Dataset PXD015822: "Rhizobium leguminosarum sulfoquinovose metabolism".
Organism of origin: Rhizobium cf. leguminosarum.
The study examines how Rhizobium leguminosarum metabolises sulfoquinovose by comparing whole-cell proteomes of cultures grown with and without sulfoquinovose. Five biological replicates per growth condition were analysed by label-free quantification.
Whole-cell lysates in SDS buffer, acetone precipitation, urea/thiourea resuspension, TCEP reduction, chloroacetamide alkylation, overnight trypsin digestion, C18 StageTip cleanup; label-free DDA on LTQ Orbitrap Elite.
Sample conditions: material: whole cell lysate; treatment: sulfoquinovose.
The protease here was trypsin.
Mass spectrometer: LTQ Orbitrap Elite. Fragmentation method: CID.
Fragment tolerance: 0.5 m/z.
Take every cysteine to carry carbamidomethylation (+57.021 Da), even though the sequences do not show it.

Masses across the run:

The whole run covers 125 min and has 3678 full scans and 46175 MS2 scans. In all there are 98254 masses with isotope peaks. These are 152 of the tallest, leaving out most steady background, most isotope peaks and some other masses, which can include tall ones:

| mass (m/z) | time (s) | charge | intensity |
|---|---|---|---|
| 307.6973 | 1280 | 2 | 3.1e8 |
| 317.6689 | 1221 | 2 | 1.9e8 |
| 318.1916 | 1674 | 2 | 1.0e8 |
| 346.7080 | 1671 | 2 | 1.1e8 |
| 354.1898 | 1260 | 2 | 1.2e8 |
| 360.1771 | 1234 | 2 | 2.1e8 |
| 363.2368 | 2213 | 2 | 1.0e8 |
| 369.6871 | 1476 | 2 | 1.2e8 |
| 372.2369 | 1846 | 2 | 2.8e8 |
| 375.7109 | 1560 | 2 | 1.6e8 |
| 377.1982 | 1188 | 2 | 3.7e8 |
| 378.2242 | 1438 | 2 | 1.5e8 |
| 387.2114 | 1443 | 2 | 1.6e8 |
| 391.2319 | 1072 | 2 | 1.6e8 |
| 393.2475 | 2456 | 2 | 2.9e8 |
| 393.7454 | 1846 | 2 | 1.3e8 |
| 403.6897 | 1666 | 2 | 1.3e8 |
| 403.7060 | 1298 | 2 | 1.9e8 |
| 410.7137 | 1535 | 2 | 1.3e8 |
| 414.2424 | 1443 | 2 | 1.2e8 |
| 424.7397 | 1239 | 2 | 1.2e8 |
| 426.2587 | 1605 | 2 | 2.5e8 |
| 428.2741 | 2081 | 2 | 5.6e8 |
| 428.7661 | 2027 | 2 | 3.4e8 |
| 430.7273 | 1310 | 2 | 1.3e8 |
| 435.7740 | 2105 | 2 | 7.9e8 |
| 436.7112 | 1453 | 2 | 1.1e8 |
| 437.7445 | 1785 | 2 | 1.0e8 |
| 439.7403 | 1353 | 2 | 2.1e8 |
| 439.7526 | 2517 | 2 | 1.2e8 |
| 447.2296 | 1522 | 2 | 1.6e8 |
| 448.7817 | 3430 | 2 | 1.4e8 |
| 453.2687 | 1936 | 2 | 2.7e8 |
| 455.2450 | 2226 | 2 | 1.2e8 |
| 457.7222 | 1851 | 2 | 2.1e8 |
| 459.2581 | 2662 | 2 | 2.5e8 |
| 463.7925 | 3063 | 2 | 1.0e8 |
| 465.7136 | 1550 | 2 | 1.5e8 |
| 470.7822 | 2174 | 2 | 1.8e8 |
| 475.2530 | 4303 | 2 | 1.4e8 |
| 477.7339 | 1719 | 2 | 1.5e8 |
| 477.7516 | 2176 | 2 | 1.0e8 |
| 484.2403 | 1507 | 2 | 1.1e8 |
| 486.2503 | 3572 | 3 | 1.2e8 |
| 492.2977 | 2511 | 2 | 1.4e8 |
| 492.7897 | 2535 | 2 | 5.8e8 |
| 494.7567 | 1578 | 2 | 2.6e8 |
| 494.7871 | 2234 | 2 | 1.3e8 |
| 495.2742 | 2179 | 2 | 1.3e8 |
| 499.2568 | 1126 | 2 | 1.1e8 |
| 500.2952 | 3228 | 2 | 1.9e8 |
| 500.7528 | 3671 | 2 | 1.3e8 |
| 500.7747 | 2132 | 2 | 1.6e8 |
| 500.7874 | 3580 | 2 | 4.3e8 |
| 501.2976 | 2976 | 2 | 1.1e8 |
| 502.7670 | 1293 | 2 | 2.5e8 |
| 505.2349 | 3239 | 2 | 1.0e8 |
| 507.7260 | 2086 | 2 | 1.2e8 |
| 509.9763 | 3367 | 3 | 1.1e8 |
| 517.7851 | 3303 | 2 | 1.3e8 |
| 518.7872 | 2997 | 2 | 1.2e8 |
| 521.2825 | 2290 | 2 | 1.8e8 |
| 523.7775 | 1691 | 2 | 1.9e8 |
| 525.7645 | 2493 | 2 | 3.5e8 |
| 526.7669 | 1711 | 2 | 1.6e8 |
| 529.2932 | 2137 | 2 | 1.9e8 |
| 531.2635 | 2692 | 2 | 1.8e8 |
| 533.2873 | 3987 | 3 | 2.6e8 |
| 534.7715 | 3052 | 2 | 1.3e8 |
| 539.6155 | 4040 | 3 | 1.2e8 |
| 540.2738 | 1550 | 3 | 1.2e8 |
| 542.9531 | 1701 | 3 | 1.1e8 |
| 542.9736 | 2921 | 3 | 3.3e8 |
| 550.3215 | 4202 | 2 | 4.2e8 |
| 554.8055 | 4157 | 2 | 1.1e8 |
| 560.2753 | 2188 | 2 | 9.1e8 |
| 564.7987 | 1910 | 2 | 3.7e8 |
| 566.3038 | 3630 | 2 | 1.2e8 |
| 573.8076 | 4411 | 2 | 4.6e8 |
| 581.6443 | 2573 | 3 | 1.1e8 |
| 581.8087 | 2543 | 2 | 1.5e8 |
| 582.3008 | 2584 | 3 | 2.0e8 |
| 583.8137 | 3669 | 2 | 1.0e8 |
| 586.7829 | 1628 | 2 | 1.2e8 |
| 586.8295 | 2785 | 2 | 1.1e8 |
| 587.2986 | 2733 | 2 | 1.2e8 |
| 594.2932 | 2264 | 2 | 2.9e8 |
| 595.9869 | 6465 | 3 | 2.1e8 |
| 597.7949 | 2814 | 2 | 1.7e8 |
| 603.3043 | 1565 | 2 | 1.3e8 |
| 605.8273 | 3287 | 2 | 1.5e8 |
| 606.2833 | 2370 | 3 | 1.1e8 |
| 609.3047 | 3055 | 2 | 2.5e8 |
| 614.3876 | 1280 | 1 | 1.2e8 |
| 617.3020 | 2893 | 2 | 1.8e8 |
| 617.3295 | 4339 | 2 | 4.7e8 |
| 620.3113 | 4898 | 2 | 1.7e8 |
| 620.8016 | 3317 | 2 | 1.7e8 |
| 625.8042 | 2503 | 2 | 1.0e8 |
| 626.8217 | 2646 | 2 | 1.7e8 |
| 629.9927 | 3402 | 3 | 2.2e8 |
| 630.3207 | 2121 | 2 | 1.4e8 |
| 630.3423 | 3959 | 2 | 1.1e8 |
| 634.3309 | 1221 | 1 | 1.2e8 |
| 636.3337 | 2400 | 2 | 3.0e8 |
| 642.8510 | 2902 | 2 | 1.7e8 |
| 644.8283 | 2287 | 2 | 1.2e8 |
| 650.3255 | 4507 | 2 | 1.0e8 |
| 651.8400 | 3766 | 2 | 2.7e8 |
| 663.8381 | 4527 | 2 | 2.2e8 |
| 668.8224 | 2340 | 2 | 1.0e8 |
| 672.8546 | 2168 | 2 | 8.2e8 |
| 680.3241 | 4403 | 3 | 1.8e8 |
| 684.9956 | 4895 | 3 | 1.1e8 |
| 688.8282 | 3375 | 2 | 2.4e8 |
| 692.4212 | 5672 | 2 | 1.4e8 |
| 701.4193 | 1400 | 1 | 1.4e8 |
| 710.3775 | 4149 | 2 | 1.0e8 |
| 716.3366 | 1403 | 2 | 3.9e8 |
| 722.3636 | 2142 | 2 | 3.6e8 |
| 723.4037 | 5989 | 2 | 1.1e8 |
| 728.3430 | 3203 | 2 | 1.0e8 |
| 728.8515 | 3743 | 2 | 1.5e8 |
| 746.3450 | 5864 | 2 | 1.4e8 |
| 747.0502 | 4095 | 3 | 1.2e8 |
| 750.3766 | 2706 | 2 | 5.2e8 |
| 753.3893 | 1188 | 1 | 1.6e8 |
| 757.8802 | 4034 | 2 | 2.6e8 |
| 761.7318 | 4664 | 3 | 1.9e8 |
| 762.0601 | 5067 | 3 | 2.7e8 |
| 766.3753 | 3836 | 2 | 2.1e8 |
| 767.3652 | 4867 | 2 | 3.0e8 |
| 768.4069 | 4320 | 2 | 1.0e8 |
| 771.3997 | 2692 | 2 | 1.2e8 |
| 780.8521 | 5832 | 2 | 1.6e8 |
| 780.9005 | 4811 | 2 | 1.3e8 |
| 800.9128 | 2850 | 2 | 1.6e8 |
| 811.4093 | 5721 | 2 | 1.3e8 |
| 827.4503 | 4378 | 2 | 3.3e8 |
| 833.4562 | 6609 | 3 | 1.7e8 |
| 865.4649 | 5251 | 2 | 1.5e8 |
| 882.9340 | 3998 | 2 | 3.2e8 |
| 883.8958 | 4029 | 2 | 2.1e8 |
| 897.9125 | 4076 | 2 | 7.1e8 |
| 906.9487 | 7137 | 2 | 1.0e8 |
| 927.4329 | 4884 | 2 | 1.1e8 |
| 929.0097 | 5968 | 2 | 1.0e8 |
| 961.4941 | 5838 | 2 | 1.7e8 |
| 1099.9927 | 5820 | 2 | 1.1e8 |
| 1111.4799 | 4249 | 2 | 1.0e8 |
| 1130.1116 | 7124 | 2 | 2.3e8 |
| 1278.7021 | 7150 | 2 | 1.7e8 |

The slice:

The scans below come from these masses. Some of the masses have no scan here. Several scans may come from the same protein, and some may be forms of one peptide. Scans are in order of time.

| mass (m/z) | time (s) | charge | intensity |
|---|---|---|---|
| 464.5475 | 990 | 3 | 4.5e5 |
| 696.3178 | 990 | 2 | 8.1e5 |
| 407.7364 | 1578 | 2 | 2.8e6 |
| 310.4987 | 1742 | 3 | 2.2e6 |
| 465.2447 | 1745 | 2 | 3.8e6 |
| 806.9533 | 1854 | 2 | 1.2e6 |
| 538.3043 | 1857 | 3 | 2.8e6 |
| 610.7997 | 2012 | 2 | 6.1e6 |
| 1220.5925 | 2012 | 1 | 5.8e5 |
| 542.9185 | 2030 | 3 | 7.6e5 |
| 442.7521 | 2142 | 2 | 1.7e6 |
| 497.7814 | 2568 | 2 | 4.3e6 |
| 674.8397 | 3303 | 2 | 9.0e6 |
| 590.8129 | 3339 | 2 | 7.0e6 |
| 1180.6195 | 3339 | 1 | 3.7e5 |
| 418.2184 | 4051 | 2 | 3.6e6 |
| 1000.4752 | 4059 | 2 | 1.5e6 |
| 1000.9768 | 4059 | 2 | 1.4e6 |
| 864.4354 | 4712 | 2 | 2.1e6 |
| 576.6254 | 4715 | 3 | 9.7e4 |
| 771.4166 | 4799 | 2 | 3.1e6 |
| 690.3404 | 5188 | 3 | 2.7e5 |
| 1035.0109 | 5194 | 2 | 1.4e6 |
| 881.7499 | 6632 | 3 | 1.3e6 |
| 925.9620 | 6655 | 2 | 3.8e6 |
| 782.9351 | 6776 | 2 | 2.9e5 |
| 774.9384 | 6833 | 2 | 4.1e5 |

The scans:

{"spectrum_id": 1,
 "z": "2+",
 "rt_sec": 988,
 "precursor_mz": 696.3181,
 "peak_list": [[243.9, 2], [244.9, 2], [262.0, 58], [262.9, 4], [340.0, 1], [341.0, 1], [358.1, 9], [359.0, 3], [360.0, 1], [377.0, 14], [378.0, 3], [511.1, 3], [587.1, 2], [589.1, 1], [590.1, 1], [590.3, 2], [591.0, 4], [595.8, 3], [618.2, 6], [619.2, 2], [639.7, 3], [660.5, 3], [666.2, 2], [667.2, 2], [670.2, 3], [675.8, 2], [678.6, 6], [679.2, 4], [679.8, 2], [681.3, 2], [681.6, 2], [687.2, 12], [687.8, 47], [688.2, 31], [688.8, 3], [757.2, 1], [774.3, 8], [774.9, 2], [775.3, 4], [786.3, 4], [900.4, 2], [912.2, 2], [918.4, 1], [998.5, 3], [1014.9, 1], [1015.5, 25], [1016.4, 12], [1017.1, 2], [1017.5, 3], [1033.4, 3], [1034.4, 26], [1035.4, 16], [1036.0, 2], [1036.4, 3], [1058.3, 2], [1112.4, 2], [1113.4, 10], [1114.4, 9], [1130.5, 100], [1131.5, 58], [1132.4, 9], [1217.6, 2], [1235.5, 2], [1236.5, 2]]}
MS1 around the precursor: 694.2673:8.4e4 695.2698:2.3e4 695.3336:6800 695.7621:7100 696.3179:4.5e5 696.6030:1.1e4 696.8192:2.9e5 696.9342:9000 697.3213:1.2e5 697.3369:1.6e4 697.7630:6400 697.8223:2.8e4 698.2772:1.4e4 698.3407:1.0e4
Fragment ions: 262.0 y(2) +SR | 377.0 y(3) +D | 774.3 y(7) | 1034.4 y(9) +PY | 595.8 y(10)++ +R | 358.1 b(3) +NSR | 618.2 b(5) +PY | 786.3 b(7) +PA | 900.4 b(8) +N | 1015.5 b(9) +D | 1130.5 b(10) +D | 998.5 b(9)-NH3 | 1112.4 b(10)-H2O | 1113.4 b(10)-NH3 | 687.2 prec-H2O++ | 688.2 prec-NH3++ | 359.0 b(3) 13C | 378.0 y(3) 13C | 619.2 b(5) 13C | 1016.4 b(9) 13C | 1035.4 y(9) 13C | 1114.4 b(10)-NH3 13C | 1131.5 b(10) 13C
Ranking:
1) NSRPYPANDDSR [99%]
Source protein: DEAD-box ATP-dependent RNA helicase RhpA (HFO42_21620, A0AAJ1ABE0, Rhizobium leguminosarum)

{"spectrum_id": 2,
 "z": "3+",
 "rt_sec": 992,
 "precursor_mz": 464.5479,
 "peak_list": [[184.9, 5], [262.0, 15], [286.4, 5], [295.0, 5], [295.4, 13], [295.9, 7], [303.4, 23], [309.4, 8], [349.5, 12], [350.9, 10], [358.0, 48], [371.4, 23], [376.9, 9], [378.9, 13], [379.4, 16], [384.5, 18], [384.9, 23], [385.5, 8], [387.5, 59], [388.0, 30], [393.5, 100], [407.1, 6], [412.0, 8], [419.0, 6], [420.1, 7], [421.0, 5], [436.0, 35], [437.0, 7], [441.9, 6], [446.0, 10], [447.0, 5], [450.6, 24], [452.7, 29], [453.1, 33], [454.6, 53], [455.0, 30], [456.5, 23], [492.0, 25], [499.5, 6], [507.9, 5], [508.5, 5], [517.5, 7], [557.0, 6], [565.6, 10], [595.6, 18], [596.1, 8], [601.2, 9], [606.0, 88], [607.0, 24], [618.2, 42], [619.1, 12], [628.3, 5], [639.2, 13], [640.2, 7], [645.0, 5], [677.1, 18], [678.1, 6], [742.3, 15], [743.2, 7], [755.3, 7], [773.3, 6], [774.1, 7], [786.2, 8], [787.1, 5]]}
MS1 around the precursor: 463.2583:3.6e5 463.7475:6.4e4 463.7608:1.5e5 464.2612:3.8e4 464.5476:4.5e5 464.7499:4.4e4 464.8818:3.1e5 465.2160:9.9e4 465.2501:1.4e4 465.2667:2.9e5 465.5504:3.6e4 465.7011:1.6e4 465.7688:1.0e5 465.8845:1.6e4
Same neutral mass as scan 1, at another charge and at about the same time. The peaks in common include that scan's b(5), b(7), y(2), y(3), y(7) and y(10)++.
Fragment ions: 262.0 y(2) +SR | 376.9 y(3) +D | 492.0 y(4) +D | 606.0 y(5) +N | 303.4 y(5)++ | 677.1 y(6) +A | 774.1 y(7) +P | 387.5 y(7)++ | 517.5 y(9)++ +PY | 595.6 y(10)++ +R | 639.2 y(11)++ +S | 455.0 b(4) | 618.2 b(5) +Y | 786.2 b(7) +PA | 393.5 b(7)++ | 450.6 b(8)++ +N | 565.6 b(10)++ +DD | 184.9 b(2)-NH3 | 384.5 b(7)-H2O++ | 358.0 b(3) or b(6)++ | 607.0 y(5) 13C | 619.1 b(5) 13C | 678.1 y(6) 13C | 787.1 b(7) 13C
Ranking:
1) NSRPYPANDDSR [99%]
Source protein: DEAD-box ATP-dependent RNA helicase RhpA (HFO42_21620, A0AAJ1ABE0, Rhizobium leguminosarum)

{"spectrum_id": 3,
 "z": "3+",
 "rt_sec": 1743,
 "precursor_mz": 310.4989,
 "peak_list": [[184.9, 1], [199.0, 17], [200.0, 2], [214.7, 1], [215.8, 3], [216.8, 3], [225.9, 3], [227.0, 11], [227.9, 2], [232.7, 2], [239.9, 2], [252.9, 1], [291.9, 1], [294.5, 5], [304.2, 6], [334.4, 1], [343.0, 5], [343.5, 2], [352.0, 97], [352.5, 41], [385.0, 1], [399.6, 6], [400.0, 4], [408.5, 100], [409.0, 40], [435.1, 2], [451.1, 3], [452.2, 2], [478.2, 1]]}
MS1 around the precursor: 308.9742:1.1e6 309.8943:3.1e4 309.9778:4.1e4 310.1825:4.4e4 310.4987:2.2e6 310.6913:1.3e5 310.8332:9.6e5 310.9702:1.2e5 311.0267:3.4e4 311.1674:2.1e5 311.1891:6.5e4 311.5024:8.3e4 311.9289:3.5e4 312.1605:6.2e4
Fragment ions: 304.2 y(2) +ER | 451.1 y(3) +F | 294.5 y(4)++ +H | 352.0 y(5)++ +D | 408.5 y(6)++ +L | 227.0 b(2) +LL | 199.0 a(2)
Ranking:
1) LLDHFER [98%]
Source protein: DEAD-box ATP-dependent RNA helicase RhpA (HFO42_21620, A0AAJ1ABE0, Rhizobium leguminosarum)

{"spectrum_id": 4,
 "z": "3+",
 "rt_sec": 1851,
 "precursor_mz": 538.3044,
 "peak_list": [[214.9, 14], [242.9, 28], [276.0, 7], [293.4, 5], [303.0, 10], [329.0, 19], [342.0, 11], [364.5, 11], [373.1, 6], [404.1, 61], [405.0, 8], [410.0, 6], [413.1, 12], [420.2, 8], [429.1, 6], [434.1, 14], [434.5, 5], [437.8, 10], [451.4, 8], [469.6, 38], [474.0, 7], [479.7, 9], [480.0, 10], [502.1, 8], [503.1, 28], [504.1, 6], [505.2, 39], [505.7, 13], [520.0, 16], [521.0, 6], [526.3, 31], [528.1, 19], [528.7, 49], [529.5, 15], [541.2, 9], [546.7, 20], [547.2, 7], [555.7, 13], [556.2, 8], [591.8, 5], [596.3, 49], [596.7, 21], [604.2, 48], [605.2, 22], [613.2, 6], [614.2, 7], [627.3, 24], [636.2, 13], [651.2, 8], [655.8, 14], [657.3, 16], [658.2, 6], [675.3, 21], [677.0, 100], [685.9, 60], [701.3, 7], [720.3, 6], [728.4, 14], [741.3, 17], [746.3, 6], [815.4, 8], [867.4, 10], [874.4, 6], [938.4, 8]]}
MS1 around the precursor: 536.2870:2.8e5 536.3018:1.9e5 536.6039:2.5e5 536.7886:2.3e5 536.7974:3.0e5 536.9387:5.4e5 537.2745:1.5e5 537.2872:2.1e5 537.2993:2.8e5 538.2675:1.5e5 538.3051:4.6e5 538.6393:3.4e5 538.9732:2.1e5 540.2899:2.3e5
Fragment ions: 303.0 y(2) +QR | 404.1 y(3) +T | 503.1 y(4) +V | 604.2 y(5) +T | 675.3 y(6) +A | 746.3 y(7) +A | 636.2 y(13)++ | 685.9 y(14)++ +V | 342.0 b(3) +IEV | 413.1 b(4) +A | 541.2 b(5) +K | 867.4 b(9) | 434.1 b(9)++ | 938.4 b(10) +A | 469.6 b(10)++ | 505.2 b(11)++ +A | 555.7 b(12)++ +T | 655.8 b(14)++ +VT | 591.8 y(12)-H2O++ | 627.3 y(13)-H2O++ | 741.3 y(15)-H2O++ | 546.7 b(12)-H2O++ | 596.3 b(13)-H2O++ | 405.0 y(3) 13C | 504.1 y(4) 13C
Ranking:
1) IEVAKPASAAATVTQR [99%]
Source protein: DEAD-box ATP-dependent RNA helicase RhpA (HFO42_21620, A0AAJ1ABE0, Rhizobium leguminosarum)

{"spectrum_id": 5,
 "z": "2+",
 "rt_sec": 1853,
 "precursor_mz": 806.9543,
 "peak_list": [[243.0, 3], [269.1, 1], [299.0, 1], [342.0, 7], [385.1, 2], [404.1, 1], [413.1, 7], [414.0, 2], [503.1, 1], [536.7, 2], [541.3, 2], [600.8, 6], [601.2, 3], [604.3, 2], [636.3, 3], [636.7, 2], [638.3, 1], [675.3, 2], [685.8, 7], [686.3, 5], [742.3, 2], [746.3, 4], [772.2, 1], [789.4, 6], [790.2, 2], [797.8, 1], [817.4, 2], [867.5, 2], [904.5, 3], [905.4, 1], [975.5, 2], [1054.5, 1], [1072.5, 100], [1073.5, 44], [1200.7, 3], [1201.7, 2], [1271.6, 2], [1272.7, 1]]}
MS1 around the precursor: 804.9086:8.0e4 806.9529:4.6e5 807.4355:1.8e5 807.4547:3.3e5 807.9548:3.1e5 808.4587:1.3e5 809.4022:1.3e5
Same neutral mass as scan 4, in a different charge state and at about the same time. Recurring here: that scan's b(4), b(5), b(9), y(5), y(6), y(7), y(13)++ and y(14)++.
Fragment ions: 604.3 y(5) | 675.3 y(6) +A | 746.3 y(7) +A | 817.4 y(8) +A | 904.5 y(9) +S | 975.5 y(10) +A | 1072.5 y(11) +P | 536.7 y(11)++ | 1200.7 y(12) +K | 600.8 y(12)++ | 636.3 y(13)++ +A | 685.8 y(14)++ +V | 243.0 b(2) +IE | 342.0 b(3) +V | 413.1 b(4) +A | 541.3 b(5) +K | 638.3 b(6) +P | 867.5 b(9) +ASA | 1054.5 y(11)-H2O | 385.1 a(4) | 414.0 b(4) 13C | 905.4 y(9) 13C | 1073.5 y(11) 13C | 1201.7 y(12) 13C
Ranking:
1) IEVAKPASAAATVTQR [99%]
Source protein: DEAD-box ATP-dependent RNA helicase RhpA (HFO42_21620, A0AAJ1ABE0, Rhizobium leguminosarum)

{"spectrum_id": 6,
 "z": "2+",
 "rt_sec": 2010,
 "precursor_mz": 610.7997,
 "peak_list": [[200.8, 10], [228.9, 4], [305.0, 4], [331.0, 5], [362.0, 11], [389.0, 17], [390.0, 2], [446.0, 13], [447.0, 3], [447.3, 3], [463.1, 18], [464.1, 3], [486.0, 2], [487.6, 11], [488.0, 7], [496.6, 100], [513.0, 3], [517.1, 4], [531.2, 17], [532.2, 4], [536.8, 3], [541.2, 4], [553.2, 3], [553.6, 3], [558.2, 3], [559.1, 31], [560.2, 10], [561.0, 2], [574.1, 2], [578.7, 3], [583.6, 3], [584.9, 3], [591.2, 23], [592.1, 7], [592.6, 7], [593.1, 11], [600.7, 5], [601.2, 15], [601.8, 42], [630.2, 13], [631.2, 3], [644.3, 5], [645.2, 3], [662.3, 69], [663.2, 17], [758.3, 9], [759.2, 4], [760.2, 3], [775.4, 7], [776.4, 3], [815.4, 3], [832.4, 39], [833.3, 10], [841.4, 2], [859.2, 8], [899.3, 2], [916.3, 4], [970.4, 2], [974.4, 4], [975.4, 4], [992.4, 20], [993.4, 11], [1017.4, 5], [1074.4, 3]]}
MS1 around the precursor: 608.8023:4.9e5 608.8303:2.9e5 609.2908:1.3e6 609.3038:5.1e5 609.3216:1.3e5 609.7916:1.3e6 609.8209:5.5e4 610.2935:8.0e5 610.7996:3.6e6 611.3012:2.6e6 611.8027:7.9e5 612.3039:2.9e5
Fragment ions: 305.0 y(3) +TGK | 362.0 y(4) +G | 463.1 y(5) +T | 591.2 y(6) +Q | 662.3 y(7) +A | 775.4 y(8) +I | 832.4 y(9) +G | 992.4 y(10) +C | 496.6 y(10)++ | 553.2 y(11)++ +I | 228.9 b(2) +DI | 389.0 b(3) +C | 446.0 b(4) +G | 559.1 b(5) +I | 630.2 b(6) +A | 758.3 b(7) +Q | 859.2 b(8) +T | 916.3 b(9) +G | 1017.4 b(10) +T | 1074.4 b(11) +G | 574.1 y(6)-NH3 | 644.3 y(7)-H2O | 974.4 y(10)-H2O | 975.4 y(10)-NH3 | 487.6 y(10)-H2O++ | 541.2 b(5)-H2O | 899.3 b(9)-NH3 | 200.8 a(2) | 531.2 a(5) | 601.8 prec-H2O++ | 390.0 b(3) 13C | 447.0 b(4) 13C | 464.1 y(5) 13C | 560.2 b(5) 13C | 592.1 y(6) 13C | 631.2 b(6) 13C | 663.2 y(7) 13C | 759.2 b(7) 13C | 776.4 y(8) 13C | 833.3 y(9) 13C | 993.4 y(10) 13C
Ranking:
1) DICGIAQTGTGK [99%]
Source protein: DEAD-box ATP-dependent RNA helicase RhpA (HFO42_21620, A0AAJ1ABE0, Rhizobium leguminosarum)

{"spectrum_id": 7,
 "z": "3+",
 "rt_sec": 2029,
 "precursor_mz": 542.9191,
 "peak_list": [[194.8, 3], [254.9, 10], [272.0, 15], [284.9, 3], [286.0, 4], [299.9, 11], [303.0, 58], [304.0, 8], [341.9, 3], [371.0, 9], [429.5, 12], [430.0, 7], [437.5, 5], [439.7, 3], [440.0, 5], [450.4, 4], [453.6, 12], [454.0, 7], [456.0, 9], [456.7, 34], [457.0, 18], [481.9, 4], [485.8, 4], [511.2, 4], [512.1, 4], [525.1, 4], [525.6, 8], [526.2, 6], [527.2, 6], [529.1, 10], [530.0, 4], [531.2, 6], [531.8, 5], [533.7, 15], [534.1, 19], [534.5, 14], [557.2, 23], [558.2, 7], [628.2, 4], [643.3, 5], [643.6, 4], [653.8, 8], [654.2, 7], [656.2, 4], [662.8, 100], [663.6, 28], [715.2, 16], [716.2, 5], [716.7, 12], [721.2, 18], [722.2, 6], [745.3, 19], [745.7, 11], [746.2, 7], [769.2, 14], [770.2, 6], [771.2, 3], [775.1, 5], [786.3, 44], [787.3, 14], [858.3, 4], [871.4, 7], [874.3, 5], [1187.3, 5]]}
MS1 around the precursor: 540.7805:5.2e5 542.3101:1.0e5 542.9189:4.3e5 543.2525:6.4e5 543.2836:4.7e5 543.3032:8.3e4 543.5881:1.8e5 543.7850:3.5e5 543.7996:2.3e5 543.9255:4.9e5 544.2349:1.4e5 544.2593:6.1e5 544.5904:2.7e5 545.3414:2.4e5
Fragment ions: 303.0 y(2) +QR | 721.2 y(6) | 858.3 y(7) +H | 643.3 y(12)++ | 716.7 y(13)++ +F | 745.3 y(14)++ +G | 194.8 b(2) +HG | 341.9 b(3) +F | 656.2 b(7) | 769.2 b(8) +L | 453.6 b(9)++ +H | 662.8 b(13)++ | 286.0 y(2)-NH3 | 653.8 b(13)-H2O++ | 557.2 a(6) | 429.5 y(7)++ or y(12)+++ | 722.2 y(6) 13C | 770.2 b(8) 13C
Ranking:
1) HGFSVGALHGDMDQR [99%]
Source protein: DEAD-box ATP-dependent RNA helicase RhpA (HFO42_21620, A0AAJ1ABE0, Rhizobium leguminosarum)

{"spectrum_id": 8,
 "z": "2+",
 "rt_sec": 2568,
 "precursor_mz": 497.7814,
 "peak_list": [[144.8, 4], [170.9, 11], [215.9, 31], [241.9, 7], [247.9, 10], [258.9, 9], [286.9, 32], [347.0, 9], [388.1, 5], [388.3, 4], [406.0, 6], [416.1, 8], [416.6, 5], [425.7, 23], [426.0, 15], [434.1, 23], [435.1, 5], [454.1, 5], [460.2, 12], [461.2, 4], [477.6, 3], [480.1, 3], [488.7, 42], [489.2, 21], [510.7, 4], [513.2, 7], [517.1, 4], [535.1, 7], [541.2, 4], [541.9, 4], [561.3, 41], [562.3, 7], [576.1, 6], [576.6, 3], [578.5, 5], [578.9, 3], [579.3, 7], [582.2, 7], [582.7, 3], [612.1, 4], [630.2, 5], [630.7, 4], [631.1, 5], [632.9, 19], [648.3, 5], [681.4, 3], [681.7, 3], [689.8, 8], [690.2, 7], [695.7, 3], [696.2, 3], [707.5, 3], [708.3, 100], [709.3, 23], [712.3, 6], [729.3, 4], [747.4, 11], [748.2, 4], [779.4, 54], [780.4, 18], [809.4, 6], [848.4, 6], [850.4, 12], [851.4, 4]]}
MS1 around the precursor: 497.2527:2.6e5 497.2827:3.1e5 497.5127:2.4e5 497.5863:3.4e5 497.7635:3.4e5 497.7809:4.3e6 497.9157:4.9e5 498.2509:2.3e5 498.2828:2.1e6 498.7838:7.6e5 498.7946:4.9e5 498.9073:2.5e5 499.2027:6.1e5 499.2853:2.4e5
Fragment ions: 247.9 y(2) +TK | 347.0 y(3) +V | 460.2 y(4) +L | 561.3 y(5) +T | 708.3 y(6) +F | 779.4 y(7) +A | 850.4 y(8) +A | 425.7 y(8)++ | 215.9 b(3) +SGA | 286.9 b(4) +A | 434.1 b(5) +F | 535.1 b(6) +T | 648.3 b(7) +L | 747.4 b(8) +V | 848.4 b(9) +T | 690.2 y(6)-H2O | 416.1 b(5)-H2O | 517.1 b(6)-H2O | 630.2 b(7)-H2O | 729.3 b(8)-H2O | 258.9 a(4) | 488.7 prec-H2O++ | 435.1 b(5) 13C | 461.2 y(4) 13C | 562.3 y(5) 13C | 709.3 y(6) 13C | 748.2 b(8) 13C | 780.4 y(7) 13C | 851.4 y(8) 13C
Ranking:
1) SGAAFTLVTK [99%]
Source protein: DEAD-box ATP-dependent RNA helicase RhpA (HFO42_21620, A0AAJ1ABE0, Rhizobium leguminosarum)

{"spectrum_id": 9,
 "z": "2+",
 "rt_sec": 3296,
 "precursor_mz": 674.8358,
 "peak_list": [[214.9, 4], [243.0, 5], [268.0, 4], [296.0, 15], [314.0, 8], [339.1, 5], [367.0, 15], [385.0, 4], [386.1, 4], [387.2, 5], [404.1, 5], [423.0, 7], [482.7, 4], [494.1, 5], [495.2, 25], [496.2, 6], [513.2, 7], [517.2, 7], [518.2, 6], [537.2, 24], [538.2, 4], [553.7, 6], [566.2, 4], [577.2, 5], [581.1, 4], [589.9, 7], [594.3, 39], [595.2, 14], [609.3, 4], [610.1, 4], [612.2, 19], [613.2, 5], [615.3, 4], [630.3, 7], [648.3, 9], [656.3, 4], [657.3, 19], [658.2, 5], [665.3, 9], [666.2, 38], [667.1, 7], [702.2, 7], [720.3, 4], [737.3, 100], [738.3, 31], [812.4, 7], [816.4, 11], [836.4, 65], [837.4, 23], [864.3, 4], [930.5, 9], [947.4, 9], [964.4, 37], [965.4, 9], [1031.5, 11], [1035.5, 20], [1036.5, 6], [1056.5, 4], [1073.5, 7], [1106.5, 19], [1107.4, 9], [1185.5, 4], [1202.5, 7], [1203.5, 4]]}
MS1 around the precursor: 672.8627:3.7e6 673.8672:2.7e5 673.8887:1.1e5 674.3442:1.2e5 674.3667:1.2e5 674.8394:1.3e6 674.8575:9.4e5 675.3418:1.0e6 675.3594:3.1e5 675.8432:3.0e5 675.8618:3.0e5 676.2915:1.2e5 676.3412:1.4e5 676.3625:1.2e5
Fragment ions: 423.0 y(3) +FEK | 537.2 y(4) +N | 737.3 y(6) +AE | 836.4 y(7) +V | 964.4 y(8) +Q | 482.7 y(8)++ | 1035.5 y(9) +A | 1106.5 y(10) +A | 553.7 y(10)++ | 243.0 b(2) +EL | 314.0 b(3) +A | 385.0 b(4) +A | 513.2 b(5) +Q | 612.2 b(6) +V | 812.4 b(8) +AE | 1073.5 b(10) +NF | 648.3 y(5)-H2O | 720.3 y(6)-NH3 | 947.4 y(8)-NH3 | 296.0 b(3)-H2O | 367.0 b(4)-H2O | 495.2 b(5)-H2O | 594.3 b(6)-H2O | 665.3 b(7)-H2O | 1056.5 b(10)-NH3 | 1185.5 b(11)-NH3 | 538.2 y(4) 13C | 613.2 b(6) 13C | 738.3 y(6) 13C | 837.4 y(7) 13C | 965.4 y(8) 13C | 1036.5 y(9) 13C | 1107.4 y(10) 13C
Ranking:
1) ELAAQVAENFEK [90%]
Source protein: DEAD-box ATP-dependent RNA helicase RhpA (HFO42_21620, A0AAJ1ABE0, Rhizobium leguminosarum)

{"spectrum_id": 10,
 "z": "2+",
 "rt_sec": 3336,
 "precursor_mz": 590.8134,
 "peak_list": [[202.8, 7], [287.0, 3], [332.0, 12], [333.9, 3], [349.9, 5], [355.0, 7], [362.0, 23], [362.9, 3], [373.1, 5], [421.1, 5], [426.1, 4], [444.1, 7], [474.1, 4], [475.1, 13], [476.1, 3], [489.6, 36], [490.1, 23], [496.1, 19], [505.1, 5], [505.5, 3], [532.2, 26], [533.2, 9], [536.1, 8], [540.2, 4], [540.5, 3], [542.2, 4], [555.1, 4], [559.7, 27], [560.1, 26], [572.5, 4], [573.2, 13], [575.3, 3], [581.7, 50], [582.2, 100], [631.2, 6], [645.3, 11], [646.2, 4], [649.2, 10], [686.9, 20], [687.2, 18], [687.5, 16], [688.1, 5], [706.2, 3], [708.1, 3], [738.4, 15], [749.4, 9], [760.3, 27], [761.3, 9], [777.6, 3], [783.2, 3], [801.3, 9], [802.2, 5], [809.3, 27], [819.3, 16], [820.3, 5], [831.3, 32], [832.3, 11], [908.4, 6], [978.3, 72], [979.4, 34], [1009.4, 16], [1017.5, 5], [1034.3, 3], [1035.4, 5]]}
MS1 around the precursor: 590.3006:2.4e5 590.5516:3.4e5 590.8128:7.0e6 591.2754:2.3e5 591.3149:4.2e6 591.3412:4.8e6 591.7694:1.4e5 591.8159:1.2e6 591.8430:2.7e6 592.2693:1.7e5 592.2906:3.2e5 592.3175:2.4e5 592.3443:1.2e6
Fragment ions: 362.0 y(3) +SQK | 475.1 y(4) +L | 532.2 y(5) +G | 645.3 y(6) +L | 760.3 y(7) +D | 831.3 y(8) +A | 978.3 y(9) +F | 489.6 y(9)++ | 540.2 y(10)++ +T | 202.8 b(2) +TT | 349.9 b(3) +F | 421.1 b(4) +A | 536.1 b(5) +D | 649.2 b(6) +L | 706.2 b(7) +G | 819.3 b(8) +L | 1034.3 b(10) +SQ | 332.0 b(3)-H2O | 631.2 b(6)-H2O | 801.3 b(8)-H2O | 1017.5 b(10)-NH3 | 581.7 prec-H2O++ | 362.9 y(3) 13C | 476.1 y(4) 13C | 533.2 y(5) 13C | 646.2 y(6) 13C | 761.3 y(7) 13C | 802.2 b(8)-H2O 13C | 820.3 b(8) 13C | 832.3 y(8) 13C | 979.4 y(9) 13C
Ranking:
1) TTFADLGLSQK [99%]
Source protein: DEAD-box ATP-dependent RNA helicase RhpA (HFO42_21620, A0AAJ1ABE0, Rhizobium leguminosarum)

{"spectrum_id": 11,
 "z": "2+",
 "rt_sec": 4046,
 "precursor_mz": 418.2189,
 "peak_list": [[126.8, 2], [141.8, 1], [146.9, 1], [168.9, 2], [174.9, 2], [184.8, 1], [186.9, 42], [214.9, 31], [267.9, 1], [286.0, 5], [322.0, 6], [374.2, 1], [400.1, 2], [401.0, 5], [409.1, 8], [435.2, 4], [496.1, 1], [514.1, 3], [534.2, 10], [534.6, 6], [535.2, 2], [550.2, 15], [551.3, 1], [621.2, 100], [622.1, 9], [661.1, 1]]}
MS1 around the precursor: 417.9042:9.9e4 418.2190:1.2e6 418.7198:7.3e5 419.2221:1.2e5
Fragment ions: 174.9 y(1) +R | 322.0 y(2) +F | 435.2 y(3) +L | 550.2 y(4) +D | 621.2 y(5) +A | 214.9 b(2) +DV | 286.0 b(3) +A | 401.0 b(4) +D | 514.1 b(5) +L | 661.1 b(6) +F | 496.1 b(5)-H2O | 186.9 a(2) | 409.1 prec-H2O++ | 551.3 y(4) 13C | 622.1 y(5) 13C
Ranking:
1) DVADLFR [99%]
Source protein: DEAD-box ATP-dependent RNA helicase RhpA (HFO42_21620, A0AAJ1ABE0, Rhizobium leguminosarum)

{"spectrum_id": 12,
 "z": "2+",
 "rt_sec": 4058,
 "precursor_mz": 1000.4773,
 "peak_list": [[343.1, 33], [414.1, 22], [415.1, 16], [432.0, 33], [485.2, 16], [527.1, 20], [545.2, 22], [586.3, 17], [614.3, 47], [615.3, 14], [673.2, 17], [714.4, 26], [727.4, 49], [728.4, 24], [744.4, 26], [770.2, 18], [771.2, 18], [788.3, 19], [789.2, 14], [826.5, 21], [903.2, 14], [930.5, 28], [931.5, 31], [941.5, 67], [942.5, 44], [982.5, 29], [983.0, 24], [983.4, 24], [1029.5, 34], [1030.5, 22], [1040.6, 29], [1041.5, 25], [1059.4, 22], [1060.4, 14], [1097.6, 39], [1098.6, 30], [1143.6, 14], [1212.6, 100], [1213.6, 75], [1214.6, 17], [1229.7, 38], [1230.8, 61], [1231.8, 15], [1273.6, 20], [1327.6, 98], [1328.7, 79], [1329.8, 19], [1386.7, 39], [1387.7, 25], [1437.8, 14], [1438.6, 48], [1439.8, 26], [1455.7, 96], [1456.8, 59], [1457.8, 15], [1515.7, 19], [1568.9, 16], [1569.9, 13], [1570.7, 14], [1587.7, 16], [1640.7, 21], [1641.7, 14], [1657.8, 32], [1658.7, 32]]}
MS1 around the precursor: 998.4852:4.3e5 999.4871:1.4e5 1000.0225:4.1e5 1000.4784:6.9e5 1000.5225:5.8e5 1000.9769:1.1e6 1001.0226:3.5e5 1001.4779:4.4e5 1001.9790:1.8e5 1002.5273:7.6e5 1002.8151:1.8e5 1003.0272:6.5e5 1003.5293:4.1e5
Fragment ions: 343.1 y(3) +PVK | 485.2 y(5) +AA | 614.3 y(6) +E | 727.4 y(7) +I | 826.5 y(8) +V | 941.5 y(9) +D | 1040.6 y(10) +V | 1097.6 y(11) +G | 1212.6 y(12) +N(deam) | 1327.6 y(13) +D | 1455.7 y(14) +Q | 1568.9 y(15) +I | 432.0 b(4) | 545.2 b(5) +I | 673.2 b(6) +Q | 788.3 b(7) +D | 903.2 b(8) +N(deam) | 1059.4 b(10) +GV | 1273.6 b(12) +DV | 1386.7 b(13) +I | 1515.7 b(14) +E | 1657.8 b(16) +AA | 1437.8 y(14)-H2O | 414.1 b(4)-H2O | 770.2 b(7)-H2O | 771.2 b(7)-NH3 | 1640.7 b(16)-NH3 | 615.3 y(6) 13C | 728.4 y(7) 13C | 942.5 y(9) 13C | 1060.4 b(10) 13C | 1098.6 y(11) 13C | 1213.6 y(12) 13C | 1328.7 y(13) 13C | 1387.7 b(13) 13C | 1456.8 y(14) 13C | 1569.9 y(15) 13C | 1641.7 b(16)-NH3 13C | 1658.7 b(16) 13C
Ranking:
1) SDNDIQDN(deam)GVDVIEAAPVK [99%]
Source protein: DEAD-box ATP-dependent RNA helicase RhpA (HFO42_21620, A0AAJ1ABE0, Rhizobium leguminosarum)

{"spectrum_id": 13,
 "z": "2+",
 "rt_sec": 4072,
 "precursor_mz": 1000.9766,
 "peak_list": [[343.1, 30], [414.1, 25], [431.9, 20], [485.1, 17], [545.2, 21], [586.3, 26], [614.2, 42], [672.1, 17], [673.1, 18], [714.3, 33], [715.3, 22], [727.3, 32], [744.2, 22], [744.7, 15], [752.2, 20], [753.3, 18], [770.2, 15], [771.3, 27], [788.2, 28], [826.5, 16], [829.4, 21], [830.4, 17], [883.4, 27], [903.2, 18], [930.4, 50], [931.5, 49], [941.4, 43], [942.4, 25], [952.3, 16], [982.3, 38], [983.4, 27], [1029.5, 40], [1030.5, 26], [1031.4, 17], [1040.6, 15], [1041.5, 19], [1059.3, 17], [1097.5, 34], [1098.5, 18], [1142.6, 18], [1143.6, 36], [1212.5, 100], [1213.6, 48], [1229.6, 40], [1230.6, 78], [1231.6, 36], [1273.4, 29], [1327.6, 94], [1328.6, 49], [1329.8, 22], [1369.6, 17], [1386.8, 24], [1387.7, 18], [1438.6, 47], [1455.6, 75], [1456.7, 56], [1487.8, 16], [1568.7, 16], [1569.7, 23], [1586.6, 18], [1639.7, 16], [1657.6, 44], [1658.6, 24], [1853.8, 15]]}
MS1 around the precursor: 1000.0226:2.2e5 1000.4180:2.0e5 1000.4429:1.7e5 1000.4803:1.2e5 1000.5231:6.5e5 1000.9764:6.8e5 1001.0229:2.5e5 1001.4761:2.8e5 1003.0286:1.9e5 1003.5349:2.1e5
Fragment ions: 343.1 y(3) +PVK | 485.1 y(5) +AA | 614.2 y(6) +E | 727.3 y(7) +I | 826.5 y(8) +V | 941.4 y(9) +D | 1040.6 y(10) +V | 1097.5 y(11) +G | 1212.5 y(12) +N(deam) | 1327.6 y(13) +D | 1455.6 y(14) +Q | 1568.7 y(15) +I | 431.9 b(4) | 545.2 b(5) +I | 673.1 b(6) +Q | 788.2 b(7) +D | 903.2 b(8) +N(deam) | 1059.3 b(10) +GV | 1273.4 b(12) +DV | 1586.6 b(15) +IEA | 1657.6 b(16) +A | 1853.8 b(18) +PV | 770.2 b(7)-H2O | 771.3 b(7)-NH3 | 414.1 y(4) or b(4)-H2O | 942.4 y(9) 13C | 1098.5 y(11) 13C | 1213.6 y(12) 13C | 1328.6 y(13) 13C | 1456.7 y(14) 13C | 1658.6 b(16) 13C
Ranking:
1) SDNDIQDN(deam)GVDVIEAAPVK via the M+1 peak [90%]
Source protein: DEAD-box ATP-dependent RNA helicase RhpA (HFO42_21620, A0AAJ1ABE0, Rhizobium leguminosarum)

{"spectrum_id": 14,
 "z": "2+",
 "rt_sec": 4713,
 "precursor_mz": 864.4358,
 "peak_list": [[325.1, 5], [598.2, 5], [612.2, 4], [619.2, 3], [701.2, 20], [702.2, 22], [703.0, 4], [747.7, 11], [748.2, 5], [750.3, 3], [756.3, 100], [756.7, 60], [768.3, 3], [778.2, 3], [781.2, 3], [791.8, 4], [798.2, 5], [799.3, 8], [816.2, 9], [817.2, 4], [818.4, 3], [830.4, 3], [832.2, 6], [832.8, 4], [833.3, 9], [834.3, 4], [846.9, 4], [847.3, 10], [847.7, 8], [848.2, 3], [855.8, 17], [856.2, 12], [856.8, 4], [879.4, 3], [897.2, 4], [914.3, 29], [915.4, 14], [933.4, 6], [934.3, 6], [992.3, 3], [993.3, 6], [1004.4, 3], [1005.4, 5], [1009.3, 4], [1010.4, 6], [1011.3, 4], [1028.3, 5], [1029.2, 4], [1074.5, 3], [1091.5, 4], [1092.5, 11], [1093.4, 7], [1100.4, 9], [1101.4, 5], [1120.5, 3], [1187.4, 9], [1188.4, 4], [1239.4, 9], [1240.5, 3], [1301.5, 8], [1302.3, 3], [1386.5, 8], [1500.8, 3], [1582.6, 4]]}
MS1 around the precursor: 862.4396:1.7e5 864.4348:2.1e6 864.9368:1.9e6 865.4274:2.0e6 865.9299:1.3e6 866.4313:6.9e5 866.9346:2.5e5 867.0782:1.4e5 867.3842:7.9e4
Fragment ions: 701.2 y(6) | 933.4 y(8) +TM | 1004.4 y(9) +A | 1091.5 y(10) +S | 1074.5 y(10)-NH3 | 325.1 b(3)-H2O | 619.2 b(5)-H2O | 879.4 b(8)-NH3 | 1010.4 b(9)-NH3 | 1011.3 b(9)-NH3 13C
Ranking:
1) QTLFFSATMPSEIQK [90%]
Source protein: DEAD-box ATP-dependent RNA helicase RhpA (HFO42_21620, A0AAJ1ABE0, Rhizobium leguminosarum)

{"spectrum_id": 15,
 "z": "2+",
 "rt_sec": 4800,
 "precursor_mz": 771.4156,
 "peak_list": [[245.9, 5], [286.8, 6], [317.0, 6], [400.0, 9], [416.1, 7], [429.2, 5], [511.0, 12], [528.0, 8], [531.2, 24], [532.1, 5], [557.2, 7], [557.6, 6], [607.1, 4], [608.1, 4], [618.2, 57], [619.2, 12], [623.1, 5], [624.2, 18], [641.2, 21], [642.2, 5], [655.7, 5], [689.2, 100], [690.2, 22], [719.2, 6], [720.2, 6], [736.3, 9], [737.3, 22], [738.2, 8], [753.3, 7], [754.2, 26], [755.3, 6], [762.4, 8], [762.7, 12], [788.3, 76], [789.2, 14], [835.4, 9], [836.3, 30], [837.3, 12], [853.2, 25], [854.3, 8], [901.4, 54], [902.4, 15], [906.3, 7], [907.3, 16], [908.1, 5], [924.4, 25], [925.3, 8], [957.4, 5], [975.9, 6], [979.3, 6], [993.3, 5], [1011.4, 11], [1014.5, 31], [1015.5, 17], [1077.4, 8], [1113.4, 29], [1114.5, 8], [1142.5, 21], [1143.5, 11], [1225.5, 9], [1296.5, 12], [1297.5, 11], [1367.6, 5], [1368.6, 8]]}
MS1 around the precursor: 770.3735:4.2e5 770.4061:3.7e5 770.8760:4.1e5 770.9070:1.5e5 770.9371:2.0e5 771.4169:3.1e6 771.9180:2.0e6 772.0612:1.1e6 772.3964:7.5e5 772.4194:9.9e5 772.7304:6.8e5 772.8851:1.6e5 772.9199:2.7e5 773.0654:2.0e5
Fragment ions: 245.9 y(2) +AR | 317.0 y(3) +A | 416.1 y(4) +V | 531.2 y(5) +D | 618.2 y(6) +S | 689.2 y(7) +A | 788.3 y(8) +V | 901.4 y(9) +L | 1014.5 y(10) +L | 1142.5 y(11) +Q | 286.8 b(3) +DGN | 400.0 b(4) +L | 528.0 b(5) +Q | 641.2 b(6) +L | 754.2 b(7) +L | 853.2 b(8) +V | 924.4 b(9) +A | 1011.4 b(10) +S | 1225.5 b(12) +DV | 1296.5 b(13) +A | 1367.6 b(14) +A | 511.0 b(5)-NH3 | 623.1 b(6)-H2O | 624.2 b(6)-NH3 | 736.3 b(7)-H2O | 737.3 b(7)-NH3 | 836.3 b(8)-NH3 | 906.3 b(9)-H2O | 907.3 b(9)-NH3 | 993.3 b(10)-H2O | 762.4 prec-H2O++ | 532.1 y(5) 13C | 619.2 y(6) 13C | 642.2 b(6) 13C | 690.2 y(7) 13C | 738.2 b(7)-NH3 13C | 755.3 b(7) 13C | 789.2 y(8) 13C | 837.3 b(8)-NH3 13C | 854.3 b(8) 13C | 902.4 y(9) 13C | 908.1 b(9)-NH3 13C | 925.3 b(9) 13C | 1015.5 y(10) 13C | 1143.5 y(11) 13C | 1297.5 b(13) 13C
Ranking:
1) DGNLQLLVASDVAAR [99%]
Source protein: DEAD-box ATP-dependent RNA helicase RhpA (HFO42_21620, A0AAJ1ABE0, Rhizobium leguminosarum)

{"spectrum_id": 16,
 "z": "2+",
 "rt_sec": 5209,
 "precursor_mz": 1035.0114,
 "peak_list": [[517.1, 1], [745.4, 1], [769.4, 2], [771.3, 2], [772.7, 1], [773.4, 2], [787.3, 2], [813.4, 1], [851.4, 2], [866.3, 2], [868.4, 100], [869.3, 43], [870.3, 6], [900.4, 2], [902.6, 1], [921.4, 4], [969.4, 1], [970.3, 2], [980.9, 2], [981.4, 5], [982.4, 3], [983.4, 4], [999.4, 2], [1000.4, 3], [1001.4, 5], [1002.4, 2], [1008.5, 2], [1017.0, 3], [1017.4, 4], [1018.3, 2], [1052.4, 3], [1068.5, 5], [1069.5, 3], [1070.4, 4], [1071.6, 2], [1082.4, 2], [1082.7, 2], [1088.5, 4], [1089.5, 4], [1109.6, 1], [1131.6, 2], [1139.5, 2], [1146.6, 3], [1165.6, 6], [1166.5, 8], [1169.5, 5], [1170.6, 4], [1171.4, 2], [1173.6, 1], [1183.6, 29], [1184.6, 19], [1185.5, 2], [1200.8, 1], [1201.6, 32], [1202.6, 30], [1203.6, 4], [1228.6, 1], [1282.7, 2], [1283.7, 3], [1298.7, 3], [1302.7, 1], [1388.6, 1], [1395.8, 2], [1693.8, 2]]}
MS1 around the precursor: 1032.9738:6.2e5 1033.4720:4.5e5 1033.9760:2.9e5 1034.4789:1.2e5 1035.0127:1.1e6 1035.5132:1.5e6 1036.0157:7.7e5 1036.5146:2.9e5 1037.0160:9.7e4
Fragment ions: 771.3 y(7) | 868.4 y(8) +P | 981.4 y(9) +L | 1068.5 y(10) +S | 1169.5 y(11) +T | 900.4 b(8) | 1001.4 b(9) +T | 1088.5 b(10) +S | 1201.6 b(11) +L | 1298.7 b(12) +P | 983.4 b(9)-H2O | 1070.4 b(10)-H2O | 1183.6 b(11)-H2O | 869.3 y(8) 13C | 982.4 y(9) 13C | 1002.4 b(9) 13C | 1069.5 y(10) 13C | 1071.6 b(10)-H2O 13C | 1170.6 y(11) 13C | 1184.6 b(11)-H2O 13C | 1202.6 b(11) 13C
Ranking:
1) VEWLSGDLTSLPPPAEDSR [90%]
Source protein: DEAD-box ATP-dependent RNA helicase RhpA (HFO42_21620, A0AAJ1ABE0, Rhizobium leguminosarum)

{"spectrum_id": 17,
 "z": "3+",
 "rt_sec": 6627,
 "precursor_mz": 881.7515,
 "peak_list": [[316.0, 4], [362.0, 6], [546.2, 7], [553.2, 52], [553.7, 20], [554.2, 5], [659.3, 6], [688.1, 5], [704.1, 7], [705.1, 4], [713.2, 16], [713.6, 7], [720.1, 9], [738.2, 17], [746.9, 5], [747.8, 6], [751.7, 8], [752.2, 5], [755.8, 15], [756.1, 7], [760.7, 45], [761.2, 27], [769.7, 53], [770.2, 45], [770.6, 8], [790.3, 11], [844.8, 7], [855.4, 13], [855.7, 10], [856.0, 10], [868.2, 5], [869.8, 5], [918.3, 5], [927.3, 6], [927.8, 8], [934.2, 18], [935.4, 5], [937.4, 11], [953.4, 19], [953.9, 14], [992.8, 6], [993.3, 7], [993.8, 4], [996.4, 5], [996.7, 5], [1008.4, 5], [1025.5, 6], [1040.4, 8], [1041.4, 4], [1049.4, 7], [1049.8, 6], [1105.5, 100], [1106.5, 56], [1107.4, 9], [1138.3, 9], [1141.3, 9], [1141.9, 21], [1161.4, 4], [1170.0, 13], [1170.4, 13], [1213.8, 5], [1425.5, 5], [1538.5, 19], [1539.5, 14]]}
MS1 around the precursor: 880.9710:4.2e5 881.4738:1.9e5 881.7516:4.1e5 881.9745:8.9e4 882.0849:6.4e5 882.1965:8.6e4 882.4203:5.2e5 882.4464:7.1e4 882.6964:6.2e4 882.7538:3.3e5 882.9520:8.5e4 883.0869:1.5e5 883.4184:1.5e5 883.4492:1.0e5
Fragment ions: 362.0 y(4) | 546.2 y(6) +IA | 659.3 y(7) +L | 790.3 y(8) +M | 937.4 y(9) +F | 1008.4 y(10) +A | 1105.5 y(11) +P | 553.2 y(11)++ | 855.4 y(17)++ | 953.4 y(19)++ +PV | 738.2 b(7) | 934.2 b(9) +PV | 1138.3 b(11) +GF | 1425.5 b(14) +GDD | 713.2 b(14)++ | 1538.5 b(15) +I | 769.7 b(15)++ | 927.8 b(18)++ +PAF | 992.8 b(19)++ +M | 1049.4 b(20)++ +L | 1141.9 b(22)++ +IA | 1170.4 b(23)++ +G | 720.1 b(7)-H2O | 760.7 b(15)-H2O++ | 844.8 b(17)-H2O++ | 918.3 b(18)-H2O++ | 1040.4 b(20)-H2O++ | 935.4 b(9) 13C | 1106.5 y(11) 13C | 1539.5 b(15) 13C
Ranking:
1) DHDDGPTPVGFGDDIPAFMLIAGSAK [99%]
Source protein: DEAD-box ATP-dependent RNA helicase RhpA (HFO42_21620, A0AAJ1ABE0, Rhizobium leguminosarum)

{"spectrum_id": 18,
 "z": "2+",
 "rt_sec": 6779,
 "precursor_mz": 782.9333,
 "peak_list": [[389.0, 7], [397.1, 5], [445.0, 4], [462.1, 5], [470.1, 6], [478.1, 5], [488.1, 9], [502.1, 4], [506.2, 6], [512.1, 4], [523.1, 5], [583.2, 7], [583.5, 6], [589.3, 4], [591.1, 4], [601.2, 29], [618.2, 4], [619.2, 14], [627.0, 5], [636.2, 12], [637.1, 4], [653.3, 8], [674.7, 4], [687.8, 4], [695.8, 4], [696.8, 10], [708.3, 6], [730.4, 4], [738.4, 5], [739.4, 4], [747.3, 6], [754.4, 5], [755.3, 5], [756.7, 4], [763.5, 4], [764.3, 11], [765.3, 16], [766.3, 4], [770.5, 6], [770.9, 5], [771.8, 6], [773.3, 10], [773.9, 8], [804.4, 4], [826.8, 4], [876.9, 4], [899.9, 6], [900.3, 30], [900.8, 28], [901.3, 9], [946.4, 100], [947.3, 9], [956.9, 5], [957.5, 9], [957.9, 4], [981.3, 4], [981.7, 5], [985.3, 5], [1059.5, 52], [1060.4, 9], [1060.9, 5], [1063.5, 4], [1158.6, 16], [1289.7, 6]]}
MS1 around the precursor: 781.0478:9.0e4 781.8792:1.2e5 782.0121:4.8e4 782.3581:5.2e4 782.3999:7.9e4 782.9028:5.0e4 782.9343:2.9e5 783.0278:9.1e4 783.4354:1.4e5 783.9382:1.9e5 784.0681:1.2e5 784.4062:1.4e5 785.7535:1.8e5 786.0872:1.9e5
Fragment ions: 502.1 y(4) | 589.3 y(5) +S | 946.4 y(8) +PM(ox)L | 1059.5 y(9) +L | 1158.6 y(10) +V | 653.3 y(11)++ +F | 696.8 y(12)++ +S | 506.2 b(5) | 619.2 b(6) +L | 1063.5 b(10) | 1289.7 b(12) +LL | 488.1 b(5)-H2O | 601.2 b(6)-H2O | 478.1 a(5) | 591.1 a(6) | 773.9 prec-H2O++ | 947.3 y(8) 13C | 1060.4 y(9) 13C
Ranking:
1) TASFVLPM(ox)LSLLEK [99%]
Source protein: DEAD-box ATP-dependent RNA helicase RhpA (HFO42_21620, A0AAJ1ABE0, Rhizobium leguminosarum)

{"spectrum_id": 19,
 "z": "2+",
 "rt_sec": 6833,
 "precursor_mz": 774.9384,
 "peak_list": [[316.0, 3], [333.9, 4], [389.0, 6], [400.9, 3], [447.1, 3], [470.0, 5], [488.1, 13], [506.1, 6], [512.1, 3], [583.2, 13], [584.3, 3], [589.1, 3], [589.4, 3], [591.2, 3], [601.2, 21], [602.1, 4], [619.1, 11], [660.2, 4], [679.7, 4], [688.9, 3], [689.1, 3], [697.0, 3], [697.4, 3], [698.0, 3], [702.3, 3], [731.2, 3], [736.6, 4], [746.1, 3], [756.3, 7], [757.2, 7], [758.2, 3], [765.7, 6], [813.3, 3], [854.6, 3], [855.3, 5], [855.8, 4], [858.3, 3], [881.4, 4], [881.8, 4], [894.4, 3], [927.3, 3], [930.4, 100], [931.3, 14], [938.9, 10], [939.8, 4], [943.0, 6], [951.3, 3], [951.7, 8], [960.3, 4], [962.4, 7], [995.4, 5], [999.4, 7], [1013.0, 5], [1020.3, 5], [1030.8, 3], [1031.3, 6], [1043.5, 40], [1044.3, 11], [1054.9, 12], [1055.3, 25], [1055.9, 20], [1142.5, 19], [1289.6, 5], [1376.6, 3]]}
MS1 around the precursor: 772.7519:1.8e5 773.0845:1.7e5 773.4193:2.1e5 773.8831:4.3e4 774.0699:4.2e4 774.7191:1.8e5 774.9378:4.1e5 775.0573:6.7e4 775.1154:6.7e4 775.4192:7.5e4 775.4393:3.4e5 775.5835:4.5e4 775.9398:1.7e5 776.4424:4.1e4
Against scan 18, this peptide measures about 15.99 Da lighter. The peaks in common include that scan's b(5) and b(6). Shifted by that mass, divided by the ion's charge: that scan's y(8) to 930.4, y(9) to 1043.5, y(10) to 1142.5, y(12)++ to 688.9.
Fragment ions: 702.3 y(6) | 930.4 y(8) +PM | 1043.5 y(9) +L | 1142.5 y(10) +V | 1289.6 y(11) +F | 1376.6 y(12) +S | 688.9 y(12)++ | 506.1 b(5) | 619.1 b(6) +L | 960.3 b(9) +PML | 488.1 b(5)-H2O | 601.2 b(6)-H2O | 591.2 a(6) | 602.1 b(6)-H2O 13C | 931.3 y(8) 13C | 1044.3 y(9) 13C
Ranking:
1) TASFVLPMLSLLEK [99%]
Source protein: DEAD-box ATP-dependent RNA helicase RhpA (HFO42_21620, A0AAJ1ABE0, Rhizobium leguminosarum)

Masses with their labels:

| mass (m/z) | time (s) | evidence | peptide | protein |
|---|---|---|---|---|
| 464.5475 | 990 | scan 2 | NSRPYPANDDSR | DEAD-box ATP-dependent RNA helicase RhpA (A0AAJ1ABE0) |
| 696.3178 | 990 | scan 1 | NSRPYPANDDSR | DEAD-box ATP-dependent RNA helicase RhpA (A0AAJ1ABE0) |
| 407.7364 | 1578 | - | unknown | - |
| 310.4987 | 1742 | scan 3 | LLDHFER | DEAD-box ATP-dependent RNA helicase RhpA (A0AAJ1ABE0) |
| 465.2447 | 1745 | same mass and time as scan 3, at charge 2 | LLDHFER | DEAD-box ATP-dependent RNA helicase RhpA (A0AAJ1ABE0) |
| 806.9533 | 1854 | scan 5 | IEVAKPASAAATVTQR | DEAD-box ATP-dependent RNA helicase RhpA (A0AAJ1ABE0) |
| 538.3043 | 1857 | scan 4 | IEVAKPASAAATVTQR | DEAD-box ATP-dependent RNA helicase RhpA (A0AAJ1ABE0) |
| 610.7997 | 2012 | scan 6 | DICGIAQTGTGK | DEAD-box ATP-dependent RNA helicase RhpA (A0AAJ1ABE0) |
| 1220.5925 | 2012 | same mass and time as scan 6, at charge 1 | DICGIAQTGTGK | DEAD-box ATP-dependent RNA helicase RhpA (A0AAJ1ABE0) |
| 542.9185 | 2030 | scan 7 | HGFSVGALHGDMDQR | DEAD-box ATP-dependent RNA helicase RhpA (A0AAJ1ABE0) |
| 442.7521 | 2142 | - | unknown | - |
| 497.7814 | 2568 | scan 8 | SGAAFTLVTK | DEAD-box ATP-dependent RNA helicase RhpA (A0AAJ1ABE0) |
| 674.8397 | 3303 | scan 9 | ELAAQVAENFEK | DEAD-box ATP-dependent RNA helicase RhpA (A0AAJ1ABE0) |
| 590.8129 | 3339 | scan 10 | TTFADLGLSQK | DEAD-box ATP-dependent RNA helicase RhpA (A0AAJ1ABE0) |
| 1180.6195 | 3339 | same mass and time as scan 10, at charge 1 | TTFADLGLSQK | DEAD-box ATP-dependent RNA helicase RhpA (A0AAJ1ABE0) |
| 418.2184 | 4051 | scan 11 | DVADLFR | DEAD-box ATP-dependent RNA helicase RhpA (A0AAJ1ABE0) |
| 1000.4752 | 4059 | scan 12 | SDNDIQDN(deam)GVDVIEAAPVK | DEAD-box ATP-dependent RNA helicase RhpA (A0AAJ1ABE0) |
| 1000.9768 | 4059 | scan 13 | SDNDIQDN(deam)GVDVIEAAPVK via the M+1 peak | DEAD-box ATP-dependent RNA helicase RhpA (A0AAJ1ABE0) |
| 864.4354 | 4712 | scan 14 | QTLFFSATMPSEIQK | DEAD-box ATP-dependent RNA helicase RhpA (A0AAJ1ABE0) |
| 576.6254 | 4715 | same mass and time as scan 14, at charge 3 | QTLFFSATMPSEIQK | DEAD-box ATP-dependent RNA helicase RhpA (A0AAJ1ABE0) |
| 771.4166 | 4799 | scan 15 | DGNLQLLVASDVAAR | DEAD-box ATP-dependent RNA helicase RhpA (A0AAJ1ABE0) |
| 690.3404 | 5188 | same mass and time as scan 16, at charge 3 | VEWLSGDLTSLPPPAEDSR | DEAD-box ATP-dependent RNA helicase RhpA (A0AAJ1ABE0) |
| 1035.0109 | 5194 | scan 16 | VEWLSGDLTSLPPPAEDSR | DEAD-box ATP-dependent RNA helicase RhpA (A0AAJ1ABE0) |
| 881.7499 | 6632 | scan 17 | DHDDGPTPVGFGDDIPAFMLIAGSAK | DEAD-box ATP-dependent RNA helicase RhpA (A0AAJ1ABE0) |
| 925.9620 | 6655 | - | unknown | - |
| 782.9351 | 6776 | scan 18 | TASFVLPM(ox)LSLLEK | DEAD-box ATP-dependent RNA helicase RhpA (A0AAJ1ABE0) |
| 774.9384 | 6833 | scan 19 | TASFVLPMLSLLEK | DEAD-box ATP-dependent RNA helicase RhpA (A0AAJ1ABE0) |

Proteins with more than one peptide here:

- Scans 1, 2, 3, 4, 5, 6, 7, 8, 9, 10, 11, 12, 13, 14, 15, 16, 17, 18 and 19: 15 peptides of DEAD-box ATP-dependent RNA helicase RhpA (HFO42_21620, A0AAJ1ABE0, Rhizobium leguminosarum). These scans cover residues 8-18, 47-72, 90-101, 140-146, 186-200, 212-227, 264-270, 275-289, 300-314, 349-358, 375-393, 439-457, 477-488 and 495-520 of its 521 residues.